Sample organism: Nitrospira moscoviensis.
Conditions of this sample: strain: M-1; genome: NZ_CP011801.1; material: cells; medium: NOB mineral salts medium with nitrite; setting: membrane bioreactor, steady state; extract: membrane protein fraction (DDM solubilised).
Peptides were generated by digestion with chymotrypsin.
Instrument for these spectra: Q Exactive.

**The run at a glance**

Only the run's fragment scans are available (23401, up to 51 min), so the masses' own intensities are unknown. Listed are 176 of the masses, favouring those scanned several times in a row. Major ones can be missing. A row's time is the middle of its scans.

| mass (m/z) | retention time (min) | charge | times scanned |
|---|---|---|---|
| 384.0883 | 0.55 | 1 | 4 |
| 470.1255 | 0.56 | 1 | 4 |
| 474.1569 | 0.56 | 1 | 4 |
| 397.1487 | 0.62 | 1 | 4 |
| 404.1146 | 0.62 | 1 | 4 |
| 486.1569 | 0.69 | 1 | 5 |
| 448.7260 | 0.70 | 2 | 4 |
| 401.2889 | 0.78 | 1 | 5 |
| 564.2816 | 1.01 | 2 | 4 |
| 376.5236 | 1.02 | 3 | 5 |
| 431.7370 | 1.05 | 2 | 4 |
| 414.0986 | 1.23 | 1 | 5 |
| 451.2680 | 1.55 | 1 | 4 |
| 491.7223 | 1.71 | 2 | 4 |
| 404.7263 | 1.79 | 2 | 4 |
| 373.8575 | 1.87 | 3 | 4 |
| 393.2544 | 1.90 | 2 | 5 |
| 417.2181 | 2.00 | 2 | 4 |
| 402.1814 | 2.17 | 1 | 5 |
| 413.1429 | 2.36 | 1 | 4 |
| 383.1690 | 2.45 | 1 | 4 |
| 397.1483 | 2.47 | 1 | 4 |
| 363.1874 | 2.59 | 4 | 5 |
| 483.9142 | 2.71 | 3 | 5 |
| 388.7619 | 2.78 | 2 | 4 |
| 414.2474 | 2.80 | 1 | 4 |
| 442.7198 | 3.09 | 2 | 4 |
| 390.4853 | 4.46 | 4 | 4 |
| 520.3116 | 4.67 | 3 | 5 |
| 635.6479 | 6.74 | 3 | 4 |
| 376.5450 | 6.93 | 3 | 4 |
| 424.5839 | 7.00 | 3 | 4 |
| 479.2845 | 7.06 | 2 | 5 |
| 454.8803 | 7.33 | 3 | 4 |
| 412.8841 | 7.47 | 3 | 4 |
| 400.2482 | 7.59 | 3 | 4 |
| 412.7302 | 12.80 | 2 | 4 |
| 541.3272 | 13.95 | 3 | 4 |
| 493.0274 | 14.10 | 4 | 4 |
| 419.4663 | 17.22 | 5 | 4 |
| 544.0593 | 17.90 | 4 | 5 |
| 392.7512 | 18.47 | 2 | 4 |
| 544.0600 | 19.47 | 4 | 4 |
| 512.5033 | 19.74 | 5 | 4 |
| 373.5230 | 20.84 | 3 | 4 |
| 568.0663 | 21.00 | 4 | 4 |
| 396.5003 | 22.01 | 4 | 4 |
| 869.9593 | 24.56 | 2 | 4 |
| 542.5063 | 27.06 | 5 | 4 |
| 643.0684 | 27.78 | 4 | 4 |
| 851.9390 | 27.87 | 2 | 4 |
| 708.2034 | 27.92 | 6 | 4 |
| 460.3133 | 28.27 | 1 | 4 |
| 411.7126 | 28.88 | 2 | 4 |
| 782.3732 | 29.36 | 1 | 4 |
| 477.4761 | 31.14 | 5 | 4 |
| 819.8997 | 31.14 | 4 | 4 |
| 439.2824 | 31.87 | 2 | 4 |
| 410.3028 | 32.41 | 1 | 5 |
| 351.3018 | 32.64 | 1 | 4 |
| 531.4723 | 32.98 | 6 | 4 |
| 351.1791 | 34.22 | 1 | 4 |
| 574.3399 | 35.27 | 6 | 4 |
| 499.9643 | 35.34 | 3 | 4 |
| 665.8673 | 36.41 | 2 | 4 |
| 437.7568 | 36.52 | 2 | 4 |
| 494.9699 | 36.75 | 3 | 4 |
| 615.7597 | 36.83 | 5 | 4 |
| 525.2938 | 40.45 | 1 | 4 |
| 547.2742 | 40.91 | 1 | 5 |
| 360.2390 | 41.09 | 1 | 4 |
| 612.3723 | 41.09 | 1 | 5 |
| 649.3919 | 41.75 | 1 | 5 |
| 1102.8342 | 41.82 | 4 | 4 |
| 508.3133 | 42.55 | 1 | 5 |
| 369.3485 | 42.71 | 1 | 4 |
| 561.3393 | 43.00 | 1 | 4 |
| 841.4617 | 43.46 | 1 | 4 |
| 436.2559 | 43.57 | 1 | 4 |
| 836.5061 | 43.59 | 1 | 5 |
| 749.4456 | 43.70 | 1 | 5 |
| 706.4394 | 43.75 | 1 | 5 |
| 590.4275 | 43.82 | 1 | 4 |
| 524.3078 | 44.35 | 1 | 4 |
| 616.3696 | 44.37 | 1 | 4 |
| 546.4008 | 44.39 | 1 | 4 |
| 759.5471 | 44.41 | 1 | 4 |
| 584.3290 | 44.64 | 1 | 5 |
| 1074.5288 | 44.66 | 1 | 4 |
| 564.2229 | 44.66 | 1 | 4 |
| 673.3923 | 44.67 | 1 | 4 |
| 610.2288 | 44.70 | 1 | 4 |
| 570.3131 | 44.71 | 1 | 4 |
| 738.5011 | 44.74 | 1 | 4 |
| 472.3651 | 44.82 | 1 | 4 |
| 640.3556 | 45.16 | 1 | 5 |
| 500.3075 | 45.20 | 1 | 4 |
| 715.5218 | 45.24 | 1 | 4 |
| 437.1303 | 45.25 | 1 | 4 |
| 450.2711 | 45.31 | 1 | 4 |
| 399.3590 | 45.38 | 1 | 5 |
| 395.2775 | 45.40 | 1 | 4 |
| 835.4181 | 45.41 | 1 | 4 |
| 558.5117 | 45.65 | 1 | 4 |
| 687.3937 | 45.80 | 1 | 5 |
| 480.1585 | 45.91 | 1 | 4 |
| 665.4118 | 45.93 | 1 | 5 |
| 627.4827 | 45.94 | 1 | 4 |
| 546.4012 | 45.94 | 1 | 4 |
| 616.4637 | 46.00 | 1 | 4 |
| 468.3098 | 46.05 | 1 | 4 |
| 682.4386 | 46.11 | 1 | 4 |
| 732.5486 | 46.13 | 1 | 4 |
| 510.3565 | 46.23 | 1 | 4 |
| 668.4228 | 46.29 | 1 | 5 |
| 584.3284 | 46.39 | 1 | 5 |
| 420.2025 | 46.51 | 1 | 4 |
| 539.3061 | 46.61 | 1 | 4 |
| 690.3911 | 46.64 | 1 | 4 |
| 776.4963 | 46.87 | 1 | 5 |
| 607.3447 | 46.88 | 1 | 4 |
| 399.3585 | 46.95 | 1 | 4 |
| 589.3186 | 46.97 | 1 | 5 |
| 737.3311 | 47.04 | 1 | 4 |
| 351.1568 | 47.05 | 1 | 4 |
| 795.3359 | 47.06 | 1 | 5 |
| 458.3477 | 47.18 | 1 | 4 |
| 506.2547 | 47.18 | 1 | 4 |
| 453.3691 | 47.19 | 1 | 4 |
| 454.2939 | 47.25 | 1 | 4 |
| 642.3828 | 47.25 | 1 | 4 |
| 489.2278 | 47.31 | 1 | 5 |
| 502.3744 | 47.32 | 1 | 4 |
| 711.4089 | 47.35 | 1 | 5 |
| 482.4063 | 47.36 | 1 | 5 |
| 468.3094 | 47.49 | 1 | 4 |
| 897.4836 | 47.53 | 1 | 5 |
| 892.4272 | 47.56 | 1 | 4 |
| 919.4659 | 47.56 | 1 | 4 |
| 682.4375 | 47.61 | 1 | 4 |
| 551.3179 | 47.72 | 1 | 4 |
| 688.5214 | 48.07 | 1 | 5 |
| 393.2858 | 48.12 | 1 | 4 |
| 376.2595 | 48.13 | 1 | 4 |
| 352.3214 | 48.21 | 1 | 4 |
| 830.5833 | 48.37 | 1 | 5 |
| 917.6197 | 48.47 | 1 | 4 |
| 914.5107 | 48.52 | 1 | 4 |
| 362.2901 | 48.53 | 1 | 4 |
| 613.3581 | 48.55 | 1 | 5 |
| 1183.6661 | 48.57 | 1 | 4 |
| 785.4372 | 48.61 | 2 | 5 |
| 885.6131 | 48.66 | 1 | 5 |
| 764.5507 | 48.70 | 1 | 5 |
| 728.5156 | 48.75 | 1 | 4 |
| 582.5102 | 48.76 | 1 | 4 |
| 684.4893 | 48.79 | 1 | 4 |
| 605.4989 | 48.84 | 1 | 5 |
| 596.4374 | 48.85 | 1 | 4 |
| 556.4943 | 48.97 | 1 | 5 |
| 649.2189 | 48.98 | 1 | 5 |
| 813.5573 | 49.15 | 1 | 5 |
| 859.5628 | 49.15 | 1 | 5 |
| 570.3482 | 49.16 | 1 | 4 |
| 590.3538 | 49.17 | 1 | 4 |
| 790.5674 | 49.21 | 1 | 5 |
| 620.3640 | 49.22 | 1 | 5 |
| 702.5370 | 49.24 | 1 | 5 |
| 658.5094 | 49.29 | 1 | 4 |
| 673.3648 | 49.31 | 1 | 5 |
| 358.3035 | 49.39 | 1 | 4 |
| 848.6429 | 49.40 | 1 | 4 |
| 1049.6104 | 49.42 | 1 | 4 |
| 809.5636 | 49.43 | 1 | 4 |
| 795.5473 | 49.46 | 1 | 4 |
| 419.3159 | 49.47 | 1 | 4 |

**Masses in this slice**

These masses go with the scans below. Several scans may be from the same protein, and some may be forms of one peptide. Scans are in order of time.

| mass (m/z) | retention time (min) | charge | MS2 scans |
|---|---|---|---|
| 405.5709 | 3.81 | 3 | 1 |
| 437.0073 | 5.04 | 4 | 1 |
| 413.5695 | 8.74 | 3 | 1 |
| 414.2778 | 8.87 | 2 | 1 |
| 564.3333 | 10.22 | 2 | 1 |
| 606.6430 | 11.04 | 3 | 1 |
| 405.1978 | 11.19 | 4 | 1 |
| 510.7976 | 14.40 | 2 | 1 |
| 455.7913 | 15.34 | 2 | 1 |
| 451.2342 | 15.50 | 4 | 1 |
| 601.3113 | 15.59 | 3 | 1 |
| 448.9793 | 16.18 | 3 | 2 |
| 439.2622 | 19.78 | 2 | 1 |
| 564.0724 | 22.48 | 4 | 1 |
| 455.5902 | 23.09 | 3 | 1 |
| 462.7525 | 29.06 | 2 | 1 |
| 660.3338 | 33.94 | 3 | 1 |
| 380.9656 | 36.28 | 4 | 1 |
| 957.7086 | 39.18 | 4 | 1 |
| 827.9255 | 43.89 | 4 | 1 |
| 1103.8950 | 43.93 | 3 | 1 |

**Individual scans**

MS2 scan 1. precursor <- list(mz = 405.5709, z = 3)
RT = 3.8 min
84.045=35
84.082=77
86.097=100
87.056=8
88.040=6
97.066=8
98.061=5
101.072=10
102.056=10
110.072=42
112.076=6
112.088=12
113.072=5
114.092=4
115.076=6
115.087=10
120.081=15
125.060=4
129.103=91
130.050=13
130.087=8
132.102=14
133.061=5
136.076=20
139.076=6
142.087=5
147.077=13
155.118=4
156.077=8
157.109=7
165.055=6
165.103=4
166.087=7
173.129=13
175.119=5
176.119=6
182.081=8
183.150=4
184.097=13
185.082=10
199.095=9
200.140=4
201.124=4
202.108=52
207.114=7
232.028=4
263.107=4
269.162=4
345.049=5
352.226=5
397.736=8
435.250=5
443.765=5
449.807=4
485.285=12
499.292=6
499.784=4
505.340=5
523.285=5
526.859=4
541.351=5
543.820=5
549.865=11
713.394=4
Best hit: TVRGAIDRKAQ (fairly confident)
From: Argininosuccinate lyase (argH, A0A0K2G7A4)
Marked peaks: 86.10 immonium L/I, 84.08 immonium K-NH3, 84.05 immonium Q-NH3, 130.05 y1-NH3, 173.13 a2, 147.08 y1, 485.29 b5, 112.09 immonium R-NH3, 101.07 immonium Q, 499.29 b9++, 88.04 immonium D, 435.25 b8++, 201.12 b2, 713.39 b7

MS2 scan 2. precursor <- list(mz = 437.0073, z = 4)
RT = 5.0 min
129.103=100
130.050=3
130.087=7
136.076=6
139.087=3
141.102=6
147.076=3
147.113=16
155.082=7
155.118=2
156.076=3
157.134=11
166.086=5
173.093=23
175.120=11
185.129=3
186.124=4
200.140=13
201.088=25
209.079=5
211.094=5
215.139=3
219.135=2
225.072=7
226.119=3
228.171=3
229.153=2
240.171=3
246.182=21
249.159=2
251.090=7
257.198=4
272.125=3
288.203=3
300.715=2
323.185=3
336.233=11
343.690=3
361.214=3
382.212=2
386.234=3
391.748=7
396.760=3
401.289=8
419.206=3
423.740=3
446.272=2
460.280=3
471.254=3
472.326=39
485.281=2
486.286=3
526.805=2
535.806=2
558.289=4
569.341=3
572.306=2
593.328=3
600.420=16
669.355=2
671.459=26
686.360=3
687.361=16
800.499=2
Best hit: no confident match

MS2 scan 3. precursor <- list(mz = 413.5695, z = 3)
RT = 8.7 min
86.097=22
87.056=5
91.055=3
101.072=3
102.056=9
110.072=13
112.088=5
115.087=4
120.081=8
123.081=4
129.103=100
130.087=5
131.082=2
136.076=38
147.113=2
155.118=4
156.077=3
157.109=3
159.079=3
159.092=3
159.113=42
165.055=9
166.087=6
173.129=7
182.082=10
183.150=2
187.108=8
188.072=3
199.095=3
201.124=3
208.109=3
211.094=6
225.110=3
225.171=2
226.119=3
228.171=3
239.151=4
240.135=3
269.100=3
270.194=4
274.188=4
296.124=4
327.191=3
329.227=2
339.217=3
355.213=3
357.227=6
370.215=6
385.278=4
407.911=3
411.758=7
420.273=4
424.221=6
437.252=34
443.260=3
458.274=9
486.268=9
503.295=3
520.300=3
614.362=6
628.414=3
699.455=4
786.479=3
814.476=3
Best hit: RLSEKTVKNY via the M+1 peak (confident)
From: Transcriptional regulatory protein DevR (DosR) (devR, A0A0K2G7M3)
Marked peaks: 136.08 immonium Y, 86.10 immonium L/I, 182.08 y1, 486.27 b4, 458.27 a4, 102.06 immonium E, 357.23 b3, 424.22 y3, 614.36 b5, 87.06 immonium N, 112.09 immonium R-NH3, 296.12 y2, 270.19 b2, 339.22 b3-H2O, 786.48 a7, 520.30 b9-NH3++, 814.48 b7, 443.26 internal-TVKN, 329.23 a3

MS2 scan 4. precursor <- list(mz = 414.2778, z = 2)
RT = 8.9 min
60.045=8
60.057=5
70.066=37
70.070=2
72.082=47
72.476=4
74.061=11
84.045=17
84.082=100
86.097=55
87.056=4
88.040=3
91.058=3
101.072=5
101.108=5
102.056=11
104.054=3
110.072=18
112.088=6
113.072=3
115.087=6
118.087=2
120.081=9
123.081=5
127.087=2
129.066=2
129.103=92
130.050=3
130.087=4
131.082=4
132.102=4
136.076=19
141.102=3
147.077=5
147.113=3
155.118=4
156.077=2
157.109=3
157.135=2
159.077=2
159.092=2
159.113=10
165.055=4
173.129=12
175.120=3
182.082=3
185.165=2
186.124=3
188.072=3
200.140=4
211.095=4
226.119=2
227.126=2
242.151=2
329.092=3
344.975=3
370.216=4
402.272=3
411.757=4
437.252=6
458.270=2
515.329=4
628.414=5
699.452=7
Best hit: KALRVIQ (tentative)
Marked peaks: 84.08 immonium K-NH3, 86.10 immonium L/I, 72.08 immonium V, 84.05 immonium Q-NH3, 699.45 y6, 112.09 immonium R-NH3, 101.07 immonium Q, 147.08 y1, 101.11 a1, 628.41 y5, 200.14 b2, 515.33 y4, 130.05 y1-NH3, 242.15 y2-H2O, 129.07 y1-H2O

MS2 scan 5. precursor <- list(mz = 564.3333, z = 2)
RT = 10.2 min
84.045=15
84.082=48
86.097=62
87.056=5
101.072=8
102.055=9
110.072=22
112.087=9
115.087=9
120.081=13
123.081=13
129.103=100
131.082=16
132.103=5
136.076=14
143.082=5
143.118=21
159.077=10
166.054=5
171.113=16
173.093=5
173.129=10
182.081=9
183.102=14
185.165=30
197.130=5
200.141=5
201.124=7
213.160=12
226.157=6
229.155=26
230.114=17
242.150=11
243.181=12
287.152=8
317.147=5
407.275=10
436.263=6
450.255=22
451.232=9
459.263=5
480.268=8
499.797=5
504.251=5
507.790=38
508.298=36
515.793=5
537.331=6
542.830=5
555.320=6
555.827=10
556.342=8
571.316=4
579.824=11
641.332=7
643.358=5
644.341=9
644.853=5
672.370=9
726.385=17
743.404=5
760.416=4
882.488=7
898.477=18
Best hit: VLSRTGERPL (fairly confident)
From: Ribosomal silencing factor RsfS (rsfS, A0A0K2G977)
Marked peaks: 86.10 immonium L/I, 185.17 a2, 229.16 y2, 450.26 b8++, 898.48 y8-NH3, 726.39 b7-NH3, 84.05 immonium E-H2O, 213.16 b2, 555.83 prec-NH3++, 672.37 y6, 112.09 immonium R-NH3, 102.06 immonium E, 882.49 b8-NH3, 555.32 prec-H2O++, 743.40 b7, 132.10 y1, 571.32 y5

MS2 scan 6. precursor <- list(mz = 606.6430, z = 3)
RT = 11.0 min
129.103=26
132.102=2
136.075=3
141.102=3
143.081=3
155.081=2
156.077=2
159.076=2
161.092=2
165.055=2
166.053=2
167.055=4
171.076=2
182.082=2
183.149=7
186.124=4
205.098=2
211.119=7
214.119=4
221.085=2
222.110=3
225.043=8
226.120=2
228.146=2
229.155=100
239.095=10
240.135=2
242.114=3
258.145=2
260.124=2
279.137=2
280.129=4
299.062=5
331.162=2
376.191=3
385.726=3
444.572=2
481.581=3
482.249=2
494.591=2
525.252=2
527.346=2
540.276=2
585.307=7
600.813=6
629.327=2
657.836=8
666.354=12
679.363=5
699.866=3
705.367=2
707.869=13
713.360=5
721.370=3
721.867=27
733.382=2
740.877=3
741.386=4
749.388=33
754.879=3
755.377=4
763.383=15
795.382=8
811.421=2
Best hit: ARSGGGKRPGFEGGQM[+15.9949]PL (fairly confident)
From: Large ribosomal subunit protein uL15 (rplO, A0A0K2G9M5)
Marked peaks: 229.16 y2, 721.87 b15++, 657.84 b14++, 795.38 b16++, 211.12 b2-NH3, 585.31 prec-CH4SO+++, 600.81 b12++, 713.36 b15-NH3++, 186.12 internal-GK, 385.73 b8++, 376.19 y3, 228.15 b2, 132.10 y1, 629.33 b13++, 155.08 internal-PG, 205.10 internal-GF

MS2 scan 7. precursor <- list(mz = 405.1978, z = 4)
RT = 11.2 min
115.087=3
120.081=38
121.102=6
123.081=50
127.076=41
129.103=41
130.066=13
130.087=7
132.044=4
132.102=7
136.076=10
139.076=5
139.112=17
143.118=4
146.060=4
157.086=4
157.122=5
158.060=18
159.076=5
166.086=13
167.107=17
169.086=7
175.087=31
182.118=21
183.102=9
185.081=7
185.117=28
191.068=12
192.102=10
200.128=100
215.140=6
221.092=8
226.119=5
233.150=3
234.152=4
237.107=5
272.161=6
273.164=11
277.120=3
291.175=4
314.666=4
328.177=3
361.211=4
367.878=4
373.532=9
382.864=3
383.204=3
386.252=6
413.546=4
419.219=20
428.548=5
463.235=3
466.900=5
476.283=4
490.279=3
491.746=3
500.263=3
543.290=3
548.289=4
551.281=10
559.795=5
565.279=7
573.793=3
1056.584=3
Best hit: no confident match

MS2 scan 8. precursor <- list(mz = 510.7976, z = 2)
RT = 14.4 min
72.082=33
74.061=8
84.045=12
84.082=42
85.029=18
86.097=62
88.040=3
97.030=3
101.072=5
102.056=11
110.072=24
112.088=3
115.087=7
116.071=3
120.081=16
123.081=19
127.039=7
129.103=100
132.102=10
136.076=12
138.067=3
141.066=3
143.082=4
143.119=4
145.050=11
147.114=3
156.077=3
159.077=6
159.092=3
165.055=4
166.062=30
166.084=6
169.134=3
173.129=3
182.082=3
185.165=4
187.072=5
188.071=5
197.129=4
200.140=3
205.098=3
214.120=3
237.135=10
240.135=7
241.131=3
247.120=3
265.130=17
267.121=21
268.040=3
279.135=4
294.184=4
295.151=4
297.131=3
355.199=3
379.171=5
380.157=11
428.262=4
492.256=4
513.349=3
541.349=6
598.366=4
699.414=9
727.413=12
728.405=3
Best hit: TRGIIGEKF (leaning)
From: Putative ABC transporter, periplasmic binding component, ATP-dependent toluene efflux transporter (yrbD, A0A0K2G8H8), if the peptide is right
Marked peaks: 86.10 immonium L/I, 84.08 immonium K-NH3, 120.08 immonium F, 84.05 immonium E-H2O, 727.41 b7, 102.06 immonium E, 699.41 a7, 74.06 a1, 541.35 b5, 166.08 y1, 294.18 y2, 428.26 b4, 598.37 b6, 513.35 a5, 112.09 immonium R-NH3, 241.13 b2-NH3, 355.20 b7-H2O++

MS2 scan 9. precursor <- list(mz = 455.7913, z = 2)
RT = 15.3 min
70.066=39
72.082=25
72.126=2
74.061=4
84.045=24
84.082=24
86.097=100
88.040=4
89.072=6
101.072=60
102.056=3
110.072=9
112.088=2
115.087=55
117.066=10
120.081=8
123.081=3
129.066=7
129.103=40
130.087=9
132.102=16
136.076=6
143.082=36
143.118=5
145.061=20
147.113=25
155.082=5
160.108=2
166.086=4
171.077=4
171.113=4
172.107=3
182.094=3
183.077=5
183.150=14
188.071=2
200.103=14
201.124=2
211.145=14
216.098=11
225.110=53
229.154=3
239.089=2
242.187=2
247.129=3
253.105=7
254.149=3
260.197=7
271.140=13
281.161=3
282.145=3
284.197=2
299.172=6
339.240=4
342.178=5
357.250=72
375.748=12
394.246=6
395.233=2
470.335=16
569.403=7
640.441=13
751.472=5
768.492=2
Best hit: AAQAVLPLK (confident)
From: NADH-quinone oxidoreductase subunit N (nuoN, A0A0K2G8Q3)
Marked peaks: 86.10 immonium L/I, 357.25 y3, 101.07 immonium Q, 115.09 a2, 129.10 y1-H2O, 70.07 immonium P, 143.08 b2, 72.08 immonium V, 147.11 y1, 84.08 immonium K-NH3, 84.05 immonium Q-NH3, 470.34 y4, 183.15 internal-LP-CO, 200.10 internal-AQ, 211.15 internal-LP, 640.44 y6, 271.14 b3, 130.09 y1-NH3, 260.20 y2, 569.40 y5, 299.17 internal-QAV, 751.47 y7-NH3, 342.18 b4, 143.12 internal-AV-CO, 171.11 internal-AV, 339.24 y3-H2O, 172.11 internal-AQ-CO, 242.19 y2-H2O, 768.49 y7, 284.20 internal-AVL

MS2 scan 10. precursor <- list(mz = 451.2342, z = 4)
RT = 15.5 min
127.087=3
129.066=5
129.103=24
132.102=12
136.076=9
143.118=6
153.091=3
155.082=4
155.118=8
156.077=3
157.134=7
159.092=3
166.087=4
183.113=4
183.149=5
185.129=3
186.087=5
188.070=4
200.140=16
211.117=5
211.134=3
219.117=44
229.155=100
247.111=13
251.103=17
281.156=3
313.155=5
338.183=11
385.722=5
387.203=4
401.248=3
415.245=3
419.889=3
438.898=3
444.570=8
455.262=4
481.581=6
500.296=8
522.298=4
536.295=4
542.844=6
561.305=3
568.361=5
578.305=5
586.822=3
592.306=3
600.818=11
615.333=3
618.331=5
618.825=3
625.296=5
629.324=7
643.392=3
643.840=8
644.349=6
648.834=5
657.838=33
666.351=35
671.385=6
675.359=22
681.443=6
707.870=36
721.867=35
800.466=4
Relative to scan 6, this peptide measures about 16.00 Da lighter. The peaks in common include that scan's b8++, b12++, b13++, b14++, b15++, y1 and y2.
Best hit: ARSGGGKRPGFEGGQMPL (fairly confident)
From: Large ribosomal subunit protein uL15 (rplO, A0A0K2G9M5)
Marked peaks: 229.16 y2, 721.87 b15++, 657.84 b14++, 132.10 y1, 600.82 b12++, 629.32 b13++, 481.58 b15+++, 211.12 b2-NH3, 648.83 b14-H2O++, 385.72 b8++, 536.30 b11++, 438.90 b14+++, 419.89 b13+++, 592.31 b12-NH3++

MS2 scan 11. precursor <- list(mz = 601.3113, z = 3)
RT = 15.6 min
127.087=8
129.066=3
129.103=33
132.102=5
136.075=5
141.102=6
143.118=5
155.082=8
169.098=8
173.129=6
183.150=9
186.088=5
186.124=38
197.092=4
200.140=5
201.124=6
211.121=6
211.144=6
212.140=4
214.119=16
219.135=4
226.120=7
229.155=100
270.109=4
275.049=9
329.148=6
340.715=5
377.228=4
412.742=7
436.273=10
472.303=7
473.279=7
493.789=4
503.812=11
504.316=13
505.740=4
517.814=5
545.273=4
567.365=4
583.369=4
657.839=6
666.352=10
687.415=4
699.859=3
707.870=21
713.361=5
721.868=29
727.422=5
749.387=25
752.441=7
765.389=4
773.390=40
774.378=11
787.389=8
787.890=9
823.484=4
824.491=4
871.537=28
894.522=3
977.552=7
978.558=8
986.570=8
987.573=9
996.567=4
Same neutral mass as scan 10, at another charge and at about the same time. Shared peaks include scan 10's b14++, b15++, y1 and y2.
Best hit: ARSGGGKRPGFEGGQMPL (fairly confident)
From: Large ribosomal subunit protein uL15 (rplO, A0A0K2G9M5)
Marked peaks: 229.16 y2, 721.87 b15++, 787.89 y16++, 787.39 b16++, 211.12 b2-NH3, 657.84 b14++, 211.14 y2-H2O, 713.36 b15-NH3++, 132.10 y1, 545.27 y5

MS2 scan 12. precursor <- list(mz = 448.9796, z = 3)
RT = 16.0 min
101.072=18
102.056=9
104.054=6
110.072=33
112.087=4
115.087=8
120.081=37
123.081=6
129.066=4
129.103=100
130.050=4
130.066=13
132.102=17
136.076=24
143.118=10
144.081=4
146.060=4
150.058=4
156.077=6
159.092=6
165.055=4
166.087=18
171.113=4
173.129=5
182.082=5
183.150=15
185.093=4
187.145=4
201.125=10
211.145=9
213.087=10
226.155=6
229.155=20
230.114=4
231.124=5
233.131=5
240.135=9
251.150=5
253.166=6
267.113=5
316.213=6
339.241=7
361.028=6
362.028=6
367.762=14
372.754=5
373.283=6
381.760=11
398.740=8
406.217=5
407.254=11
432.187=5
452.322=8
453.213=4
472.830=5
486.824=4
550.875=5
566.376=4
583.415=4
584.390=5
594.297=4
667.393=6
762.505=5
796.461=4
Best hit: VKRKHLPIKIL (fairly confident)
From: Large ribosomal subunit protein uL15 (rplO, A0A0K2G9M5)
Marked peaks: 110.07 immonium H, 132.10 y1, 381.76 b6++, 211.15 b2-NH3, 316.21 b5-H2O++, 373.28 y3, 550.88 b9++, 762.51 b6, 372.75 b6-H2O++, 112.09 immonium R-NH3, 583.42 y5, 187.15 y3++, 486.82 b8++

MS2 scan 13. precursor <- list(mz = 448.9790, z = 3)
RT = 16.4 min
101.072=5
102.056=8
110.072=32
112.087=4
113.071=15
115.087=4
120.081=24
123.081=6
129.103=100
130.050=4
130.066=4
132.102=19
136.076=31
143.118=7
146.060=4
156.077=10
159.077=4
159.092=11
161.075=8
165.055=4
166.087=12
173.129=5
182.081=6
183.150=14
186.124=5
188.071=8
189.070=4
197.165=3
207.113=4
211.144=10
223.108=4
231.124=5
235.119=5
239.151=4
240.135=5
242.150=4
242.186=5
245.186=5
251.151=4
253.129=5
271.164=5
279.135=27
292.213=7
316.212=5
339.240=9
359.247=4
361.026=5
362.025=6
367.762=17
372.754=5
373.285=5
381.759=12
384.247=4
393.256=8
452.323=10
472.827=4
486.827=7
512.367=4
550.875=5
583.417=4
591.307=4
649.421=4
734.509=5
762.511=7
Same precursor as scan 12 and at about the same time. Recurring here: scan 12's b6, b6++, b8++, b9++, y1, y3 and y5.
Best hit: VKRKHLPIKIL (confident)
From: Large ribosomal subunit protein uL15 (rplO, A0A0K2G9M5)
Marked peaks: 110.07 immonium H, 132.10 y1, 381.76 b6++, 452.32 internal-LPIK, 211.14 b2-NH3, 339.24 internal-PIK, 762.51 b6, 292.21 y5++, 486.83 b8++, 373.29 y3, 316.21 b5-H2O++, 372.75 b6-H2O++, 550.88 b9++, 245.19 y2, 649.42 b5, 583.42 y5, 112.09 immonium R-NH3, 512.37 b4

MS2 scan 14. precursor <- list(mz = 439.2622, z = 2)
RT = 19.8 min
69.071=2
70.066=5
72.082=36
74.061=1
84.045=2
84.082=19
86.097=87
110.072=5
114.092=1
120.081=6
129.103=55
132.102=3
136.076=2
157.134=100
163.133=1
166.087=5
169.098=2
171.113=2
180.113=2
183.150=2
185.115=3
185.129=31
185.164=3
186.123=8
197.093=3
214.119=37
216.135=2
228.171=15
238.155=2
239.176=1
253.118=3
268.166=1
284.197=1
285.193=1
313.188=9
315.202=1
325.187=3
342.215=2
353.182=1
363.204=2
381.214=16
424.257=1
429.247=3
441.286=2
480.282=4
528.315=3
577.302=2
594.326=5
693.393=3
Best hit: AIVNVKSF (confident)
From: Large ribosomal subunit protein uL15 (rplO, A0A0K2G9M5)
Marked peaks: 157.13 a2, 86.10 immonium L/I, 214.12 internal-VN, 72.08 immonium V, 185.13 b2, 84.08 immonium K-NH3, 381.21 y3, 228.17 internal-VK, 313.19 internal-VNV, 186.12 internal-VN-CO, 120.08 immonium F, 166.09 y1, 594.33 y5, 480.28 y4, 693.39 y6, 429.25 internal-NVKS, 253.12 y2, 342.22 internal-NVK, 216.14 internal-KS, 363.20 y3-H2O, 577.30 y5-NH3, 441.29 internal-VNVK, 284.20 b3, 315.20 internal-VKS

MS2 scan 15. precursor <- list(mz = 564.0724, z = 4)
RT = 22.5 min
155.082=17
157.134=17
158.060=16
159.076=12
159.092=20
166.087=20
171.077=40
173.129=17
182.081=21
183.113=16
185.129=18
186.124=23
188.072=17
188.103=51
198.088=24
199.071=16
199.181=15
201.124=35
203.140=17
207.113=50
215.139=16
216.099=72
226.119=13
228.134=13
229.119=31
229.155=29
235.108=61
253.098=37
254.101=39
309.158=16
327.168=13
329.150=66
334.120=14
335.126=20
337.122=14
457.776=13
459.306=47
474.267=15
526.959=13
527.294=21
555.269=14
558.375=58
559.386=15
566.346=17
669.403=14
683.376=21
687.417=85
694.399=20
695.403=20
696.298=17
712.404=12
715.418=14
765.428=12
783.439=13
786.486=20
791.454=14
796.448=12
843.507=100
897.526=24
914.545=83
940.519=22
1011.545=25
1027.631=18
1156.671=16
Best hit: NTASGLKPGATVEIAGVEVGRVK (fairly confident)
From: Putative ABC transporter, periplasmic binding component, ATP-dependent toluene efflux transporter (yrbD, A0A0K2G8H8)
Marked peaks: 843.51 y8, 687.42 y6, 914.55 y9, 216.10 b2, 558.38 y5, 188.10 a2, 459.31 y4, 201.12 internal-TV, 229.12 internal-VE, 229.16 y2-NH3, 198.09 b2-H2O, 897.53 y9-NH3, 786.49 y7, 185.13 internal-IA, 1027.63 y10, 173.13 internal-TV-CO, 155.08 internal-PG, 157.13 internal-IA-CO, 199.07 b2-NH3, 183.11 internal-TV-H2O, 1156.67 y11, 791.45 y16++, 669.40 y6-H2O, 228.13 internal-AGV, 226.12 internal-PGA, 327.17 internal-PGAT, 457.78 y9++, 159.08 internal-AS

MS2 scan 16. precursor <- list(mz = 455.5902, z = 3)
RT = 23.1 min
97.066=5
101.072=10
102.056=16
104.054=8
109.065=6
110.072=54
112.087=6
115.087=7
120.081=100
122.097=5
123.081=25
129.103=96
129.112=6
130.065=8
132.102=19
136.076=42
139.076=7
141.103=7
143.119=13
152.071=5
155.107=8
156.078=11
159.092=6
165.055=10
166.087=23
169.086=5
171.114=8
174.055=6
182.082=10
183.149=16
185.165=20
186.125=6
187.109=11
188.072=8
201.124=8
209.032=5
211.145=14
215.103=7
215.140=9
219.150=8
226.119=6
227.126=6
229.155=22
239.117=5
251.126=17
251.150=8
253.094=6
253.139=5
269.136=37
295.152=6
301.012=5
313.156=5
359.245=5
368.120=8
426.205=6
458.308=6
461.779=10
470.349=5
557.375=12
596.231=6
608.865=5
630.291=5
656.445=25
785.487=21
Best hit: IVDDHEVVRIGL (confident)
From: Transcriptional regulatory protein DevR (DosR) (devR, A0A0K2G7M3)
Marked peaks: 110.07 immonium H, 656.45 y6, 785.49 y7, 185.17 a2, 132.10 y1, 102.06 immonium E, 557.38 y5, 461.78 y8++, 171.11 y2-H2O, 112.09 immonium R-NH3, 458.31 y4, 129.11 immonium R

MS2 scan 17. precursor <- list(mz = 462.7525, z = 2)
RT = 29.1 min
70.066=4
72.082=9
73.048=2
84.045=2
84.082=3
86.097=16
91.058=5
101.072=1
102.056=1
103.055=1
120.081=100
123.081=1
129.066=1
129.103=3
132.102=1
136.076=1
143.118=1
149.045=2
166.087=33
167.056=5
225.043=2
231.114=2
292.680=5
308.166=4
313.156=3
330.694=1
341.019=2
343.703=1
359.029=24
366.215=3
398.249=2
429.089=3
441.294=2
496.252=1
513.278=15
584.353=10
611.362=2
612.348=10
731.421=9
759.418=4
Best hit: AGLRDVFF (fairly confident)
Marked peaks: 120.08 immonium F, 166.09 y1, 86.10 immonium L/I, 513.28 b5, 612.35 b6, 584.35 a6, 731.42 a7, 72.08 immonium V, 759.42 b7, 313.16 y2, 398.25 b4, 129.07 b2, 101.07 a2, 496.25 b5-NH3

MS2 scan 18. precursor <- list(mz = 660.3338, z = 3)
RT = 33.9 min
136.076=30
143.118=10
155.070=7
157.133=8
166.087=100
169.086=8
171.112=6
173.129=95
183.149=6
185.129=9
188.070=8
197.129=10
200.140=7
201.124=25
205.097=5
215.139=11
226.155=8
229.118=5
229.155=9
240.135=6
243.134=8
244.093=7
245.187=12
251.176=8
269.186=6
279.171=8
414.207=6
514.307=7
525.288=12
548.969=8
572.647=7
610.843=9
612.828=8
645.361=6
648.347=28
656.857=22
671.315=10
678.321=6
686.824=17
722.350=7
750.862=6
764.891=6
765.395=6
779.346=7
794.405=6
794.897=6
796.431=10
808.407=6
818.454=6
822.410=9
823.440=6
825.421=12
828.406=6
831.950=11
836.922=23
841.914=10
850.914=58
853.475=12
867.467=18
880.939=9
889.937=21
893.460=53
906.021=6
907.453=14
Best hit: SLENEADRVSRDAISGLF (fairly confident)
From: Phosphate transport regulator (NITMOv2_0712, A0A0K2G864)
Marked peaks: 166.09 y1, 173.13 a2, 850.91 b16++, 201.12 b2, 889.94 y16++, 686.82 b12++, 907.45 b17++, 825.42 y15++, 215.14 internal-LE-CO, 841.91 b16-H2O++, 143.12 internal-GL-CO, 185.13 internal-AI, 880.94 y16-H2O++, 822.41 b15++, 610.84 y11++, 157.13 internal-AI-CO, 279.17 y2, 243.13 internal-LE, 722.35 b13++, 244.09 internal-EN, 171.11 internal-GL, 678.32 b12-NH3++

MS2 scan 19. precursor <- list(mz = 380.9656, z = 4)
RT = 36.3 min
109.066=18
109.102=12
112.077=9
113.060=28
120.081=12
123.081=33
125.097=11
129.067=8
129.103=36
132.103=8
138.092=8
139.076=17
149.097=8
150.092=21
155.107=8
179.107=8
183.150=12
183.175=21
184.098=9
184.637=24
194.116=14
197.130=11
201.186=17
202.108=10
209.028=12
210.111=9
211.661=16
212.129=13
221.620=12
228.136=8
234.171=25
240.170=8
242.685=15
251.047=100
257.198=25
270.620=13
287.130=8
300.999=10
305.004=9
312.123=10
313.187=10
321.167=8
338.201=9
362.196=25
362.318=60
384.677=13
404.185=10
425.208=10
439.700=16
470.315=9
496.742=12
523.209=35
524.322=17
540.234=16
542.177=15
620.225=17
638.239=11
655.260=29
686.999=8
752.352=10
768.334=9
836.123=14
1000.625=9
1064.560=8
Best hit: no peptide assigned

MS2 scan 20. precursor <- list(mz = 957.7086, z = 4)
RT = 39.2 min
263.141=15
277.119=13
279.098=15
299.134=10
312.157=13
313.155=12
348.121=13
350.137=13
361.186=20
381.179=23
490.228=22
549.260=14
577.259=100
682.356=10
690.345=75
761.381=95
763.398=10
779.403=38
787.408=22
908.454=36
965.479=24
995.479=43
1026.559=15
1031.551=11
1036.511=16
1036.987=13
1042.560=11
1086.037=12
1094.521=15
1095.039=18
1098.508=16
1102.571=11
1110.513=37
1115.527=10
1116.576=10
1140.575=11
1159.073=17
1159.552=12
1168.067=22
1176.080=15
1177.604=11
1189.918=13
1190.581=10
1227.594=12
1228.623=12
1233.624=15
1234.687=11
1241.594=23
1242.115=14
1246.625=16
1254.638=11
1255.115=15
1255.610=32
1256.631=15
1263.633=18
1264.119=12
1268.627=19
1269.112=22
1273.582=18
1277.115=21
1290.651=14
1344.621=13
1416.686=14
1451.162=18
Best hit: no confident match

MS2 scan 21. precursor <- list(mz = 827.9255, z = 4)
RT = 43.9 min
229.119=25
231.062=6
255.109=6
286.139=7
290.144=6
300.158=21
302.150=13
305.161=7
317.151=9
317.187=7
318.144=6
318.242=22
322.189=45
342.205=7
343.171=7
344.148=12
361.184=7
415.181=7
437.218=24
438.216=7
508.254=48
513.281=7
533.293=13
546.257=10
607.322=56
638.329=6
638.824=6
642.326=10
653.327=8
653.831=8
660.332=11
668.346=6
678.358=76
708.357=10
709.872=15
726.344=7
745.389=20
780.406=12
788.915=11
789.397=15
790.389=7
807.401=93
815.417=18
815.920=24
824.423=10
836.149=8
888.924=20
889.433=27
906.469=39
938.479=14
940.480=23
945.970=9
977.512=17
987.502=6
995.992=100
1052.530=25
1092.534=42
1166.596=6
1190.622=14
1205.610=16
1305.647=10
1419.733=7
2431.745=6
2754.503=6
Best hit: ITPIDREDIHDLASALDDILDAVEAVADRF (confident)
From: Phosphate transport regulator (NITMOv2_0712, A0A0K2G864)
Marked peaks: 995.99 b18++, 807.40 y7, 678.36 y6, 607.32 y5, 508.25 y4, 322.19 y2, 1092.53 y10, 906.47 y8, 889.43 y8-NH3, 1052.53 b19++, 229.12 internal-ID, 815.92 b15-NH3++, 437.22 y3, 940.48 b8, 300.16 internal-DLA, 745.39 b13++, 815.42 b15-H2O++, 977.51 y9, 1205.61 y11, 709.87 b12++, 789.40 y7-H2O, 1190.62 b10, 938.48 b17++, 344.15 internal-LDD, 788.92 b14++, 824.42 b15++, 708.36 y13-H2O++, 1305.65 b11, 945.97 y18++, 653.83 b11++ 13C, 653.33 b11++, 305.16 y2-NH3, 343.17 internal-ADR, 726.34 internal-PIDRED, 342.21 internal-DIL, 415.18 internal-ALDD, 286.14 internal-DAV, 231.06 internal-DD, 1166.60 b21++

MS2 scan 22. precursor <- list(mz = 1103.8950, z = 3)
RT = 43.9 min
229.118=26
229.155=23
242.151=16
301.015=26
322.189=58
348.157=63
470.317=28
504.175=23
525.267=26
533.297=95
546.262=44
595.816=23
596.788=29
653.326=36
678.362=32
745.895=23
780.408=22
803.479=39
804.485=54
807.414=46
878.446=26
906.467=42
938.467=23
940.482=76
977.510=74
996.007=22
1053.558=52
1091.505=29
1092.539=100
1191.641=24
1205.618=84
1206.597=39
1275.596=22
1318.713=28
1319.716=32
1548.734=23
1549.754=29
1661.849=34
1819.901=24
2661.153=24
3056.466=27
Best hit: ITPIDREDIHDLASALDDILDAVEAVADRF via the M+1 peak (confident)
From: Phosphate transport regulator (NITMOv2_0712, A0A0K2G864)
Marked peaks: 1092.54 y10, 1205.62 y11, 940.48 b8, 977.51 y9, 322.19 y2, 1053.56 b9, 807.41 y7, 906.47 y8, 653.33 b11++, 1661.85 y15, 678.36 y6, 1319.72 y12 13C, 1318.71 y12, 229.12 internal-ID, 1819.90 y17, 1548.73 y14, 595.82 b10++, 938.47 b17++, 996.01 b18++, 780.41 b14-NH3++, 242.15 internal-AVA

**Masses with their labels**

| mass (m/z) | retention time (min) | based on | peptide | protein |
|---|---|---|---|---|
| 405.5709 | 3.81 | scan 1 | TVRGAIDRKAQ | argH |
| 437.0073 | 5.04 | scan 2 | unknown | - |
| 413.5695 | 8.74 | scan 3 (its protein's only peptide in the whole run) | RLSEKTVKNY via the M+1 peak | devR (rests on one peptide) |
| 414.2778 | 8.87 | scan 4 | KALRVIQ (only a guess) | - |
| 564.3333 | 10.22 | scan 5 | VLSRTGERPL | rsfS |
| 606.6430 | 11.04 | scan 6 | ARSGGGKRPGFEGGQM[+15.9949]PL | rplO |
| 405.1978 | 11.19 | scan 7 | unknown | - |
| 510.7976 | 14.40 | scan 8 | TRGIIGEKF (uncertain) | yrbD, if the peptide is right |
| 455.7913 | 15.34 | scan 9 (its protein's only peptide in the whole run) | AAQAVLPLK | nuoN (rests on one peptide) |
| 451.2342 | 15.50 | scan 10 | ARSGGGKRPGFEGGQMPL | rplO |
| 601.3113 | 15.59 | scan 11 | ARSGGGKRPGFEGGQMPL | rplO |
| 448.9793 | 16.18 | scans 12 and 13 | VKRKHLPIKIL | rplO |
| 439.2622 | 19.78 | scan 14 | AIVNVKSF | rplO |
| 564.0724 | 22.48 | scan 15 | NTASGLKPGATVEIAGVEVGRVK | yrbD |
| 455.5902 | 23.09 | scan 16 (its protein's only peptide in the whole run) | IVDDHEVVRIGL | devR (rests on one peptide) |
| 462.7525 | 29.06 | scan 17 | AGLRDVFF | - |
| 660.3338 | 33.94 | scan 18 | SLENEADRVSRDAISGLF | Phosphate transport regulator (A0A0K2G864) |
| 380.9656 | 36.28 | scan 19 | unknown | - |
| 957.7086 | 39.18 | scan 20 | unknown | - |
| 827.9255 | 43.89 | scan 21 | ITPIDREDIHDLASALDDILDAVEAVADRF | Phosphate transport regulator (A0A0K2G864) |
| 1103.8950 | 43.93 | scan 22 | ITPIDREDIHDLASALDDILDAVEAVADRF via the M+1 peak | Phosphate transport regulator (A0A0K2G864) |

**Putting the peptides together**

- Scans 3 and 16: 2 peptides of Transcriptional regulatory protein DevR (DosR) (devR, A0A0K2G7M3). These scans cover residues 13-24 and 184-193 of its 227 residues.
- Scans 6, 10, 11, 12, 13 and 14: 3 peptides of Large ribosomal subunit protein uL15 (rplO, A0A0K2G9M5). These scans cover residues 40-57, 75-82 and 102-112 of its 149 residues.
- Scans 18, 21 and 22: 2 peptides of Phosphate transport regulator (NITMOv2_0712, A0A0K2G864). These scans cover residues 69-98 and 147-164 of its 205 residues.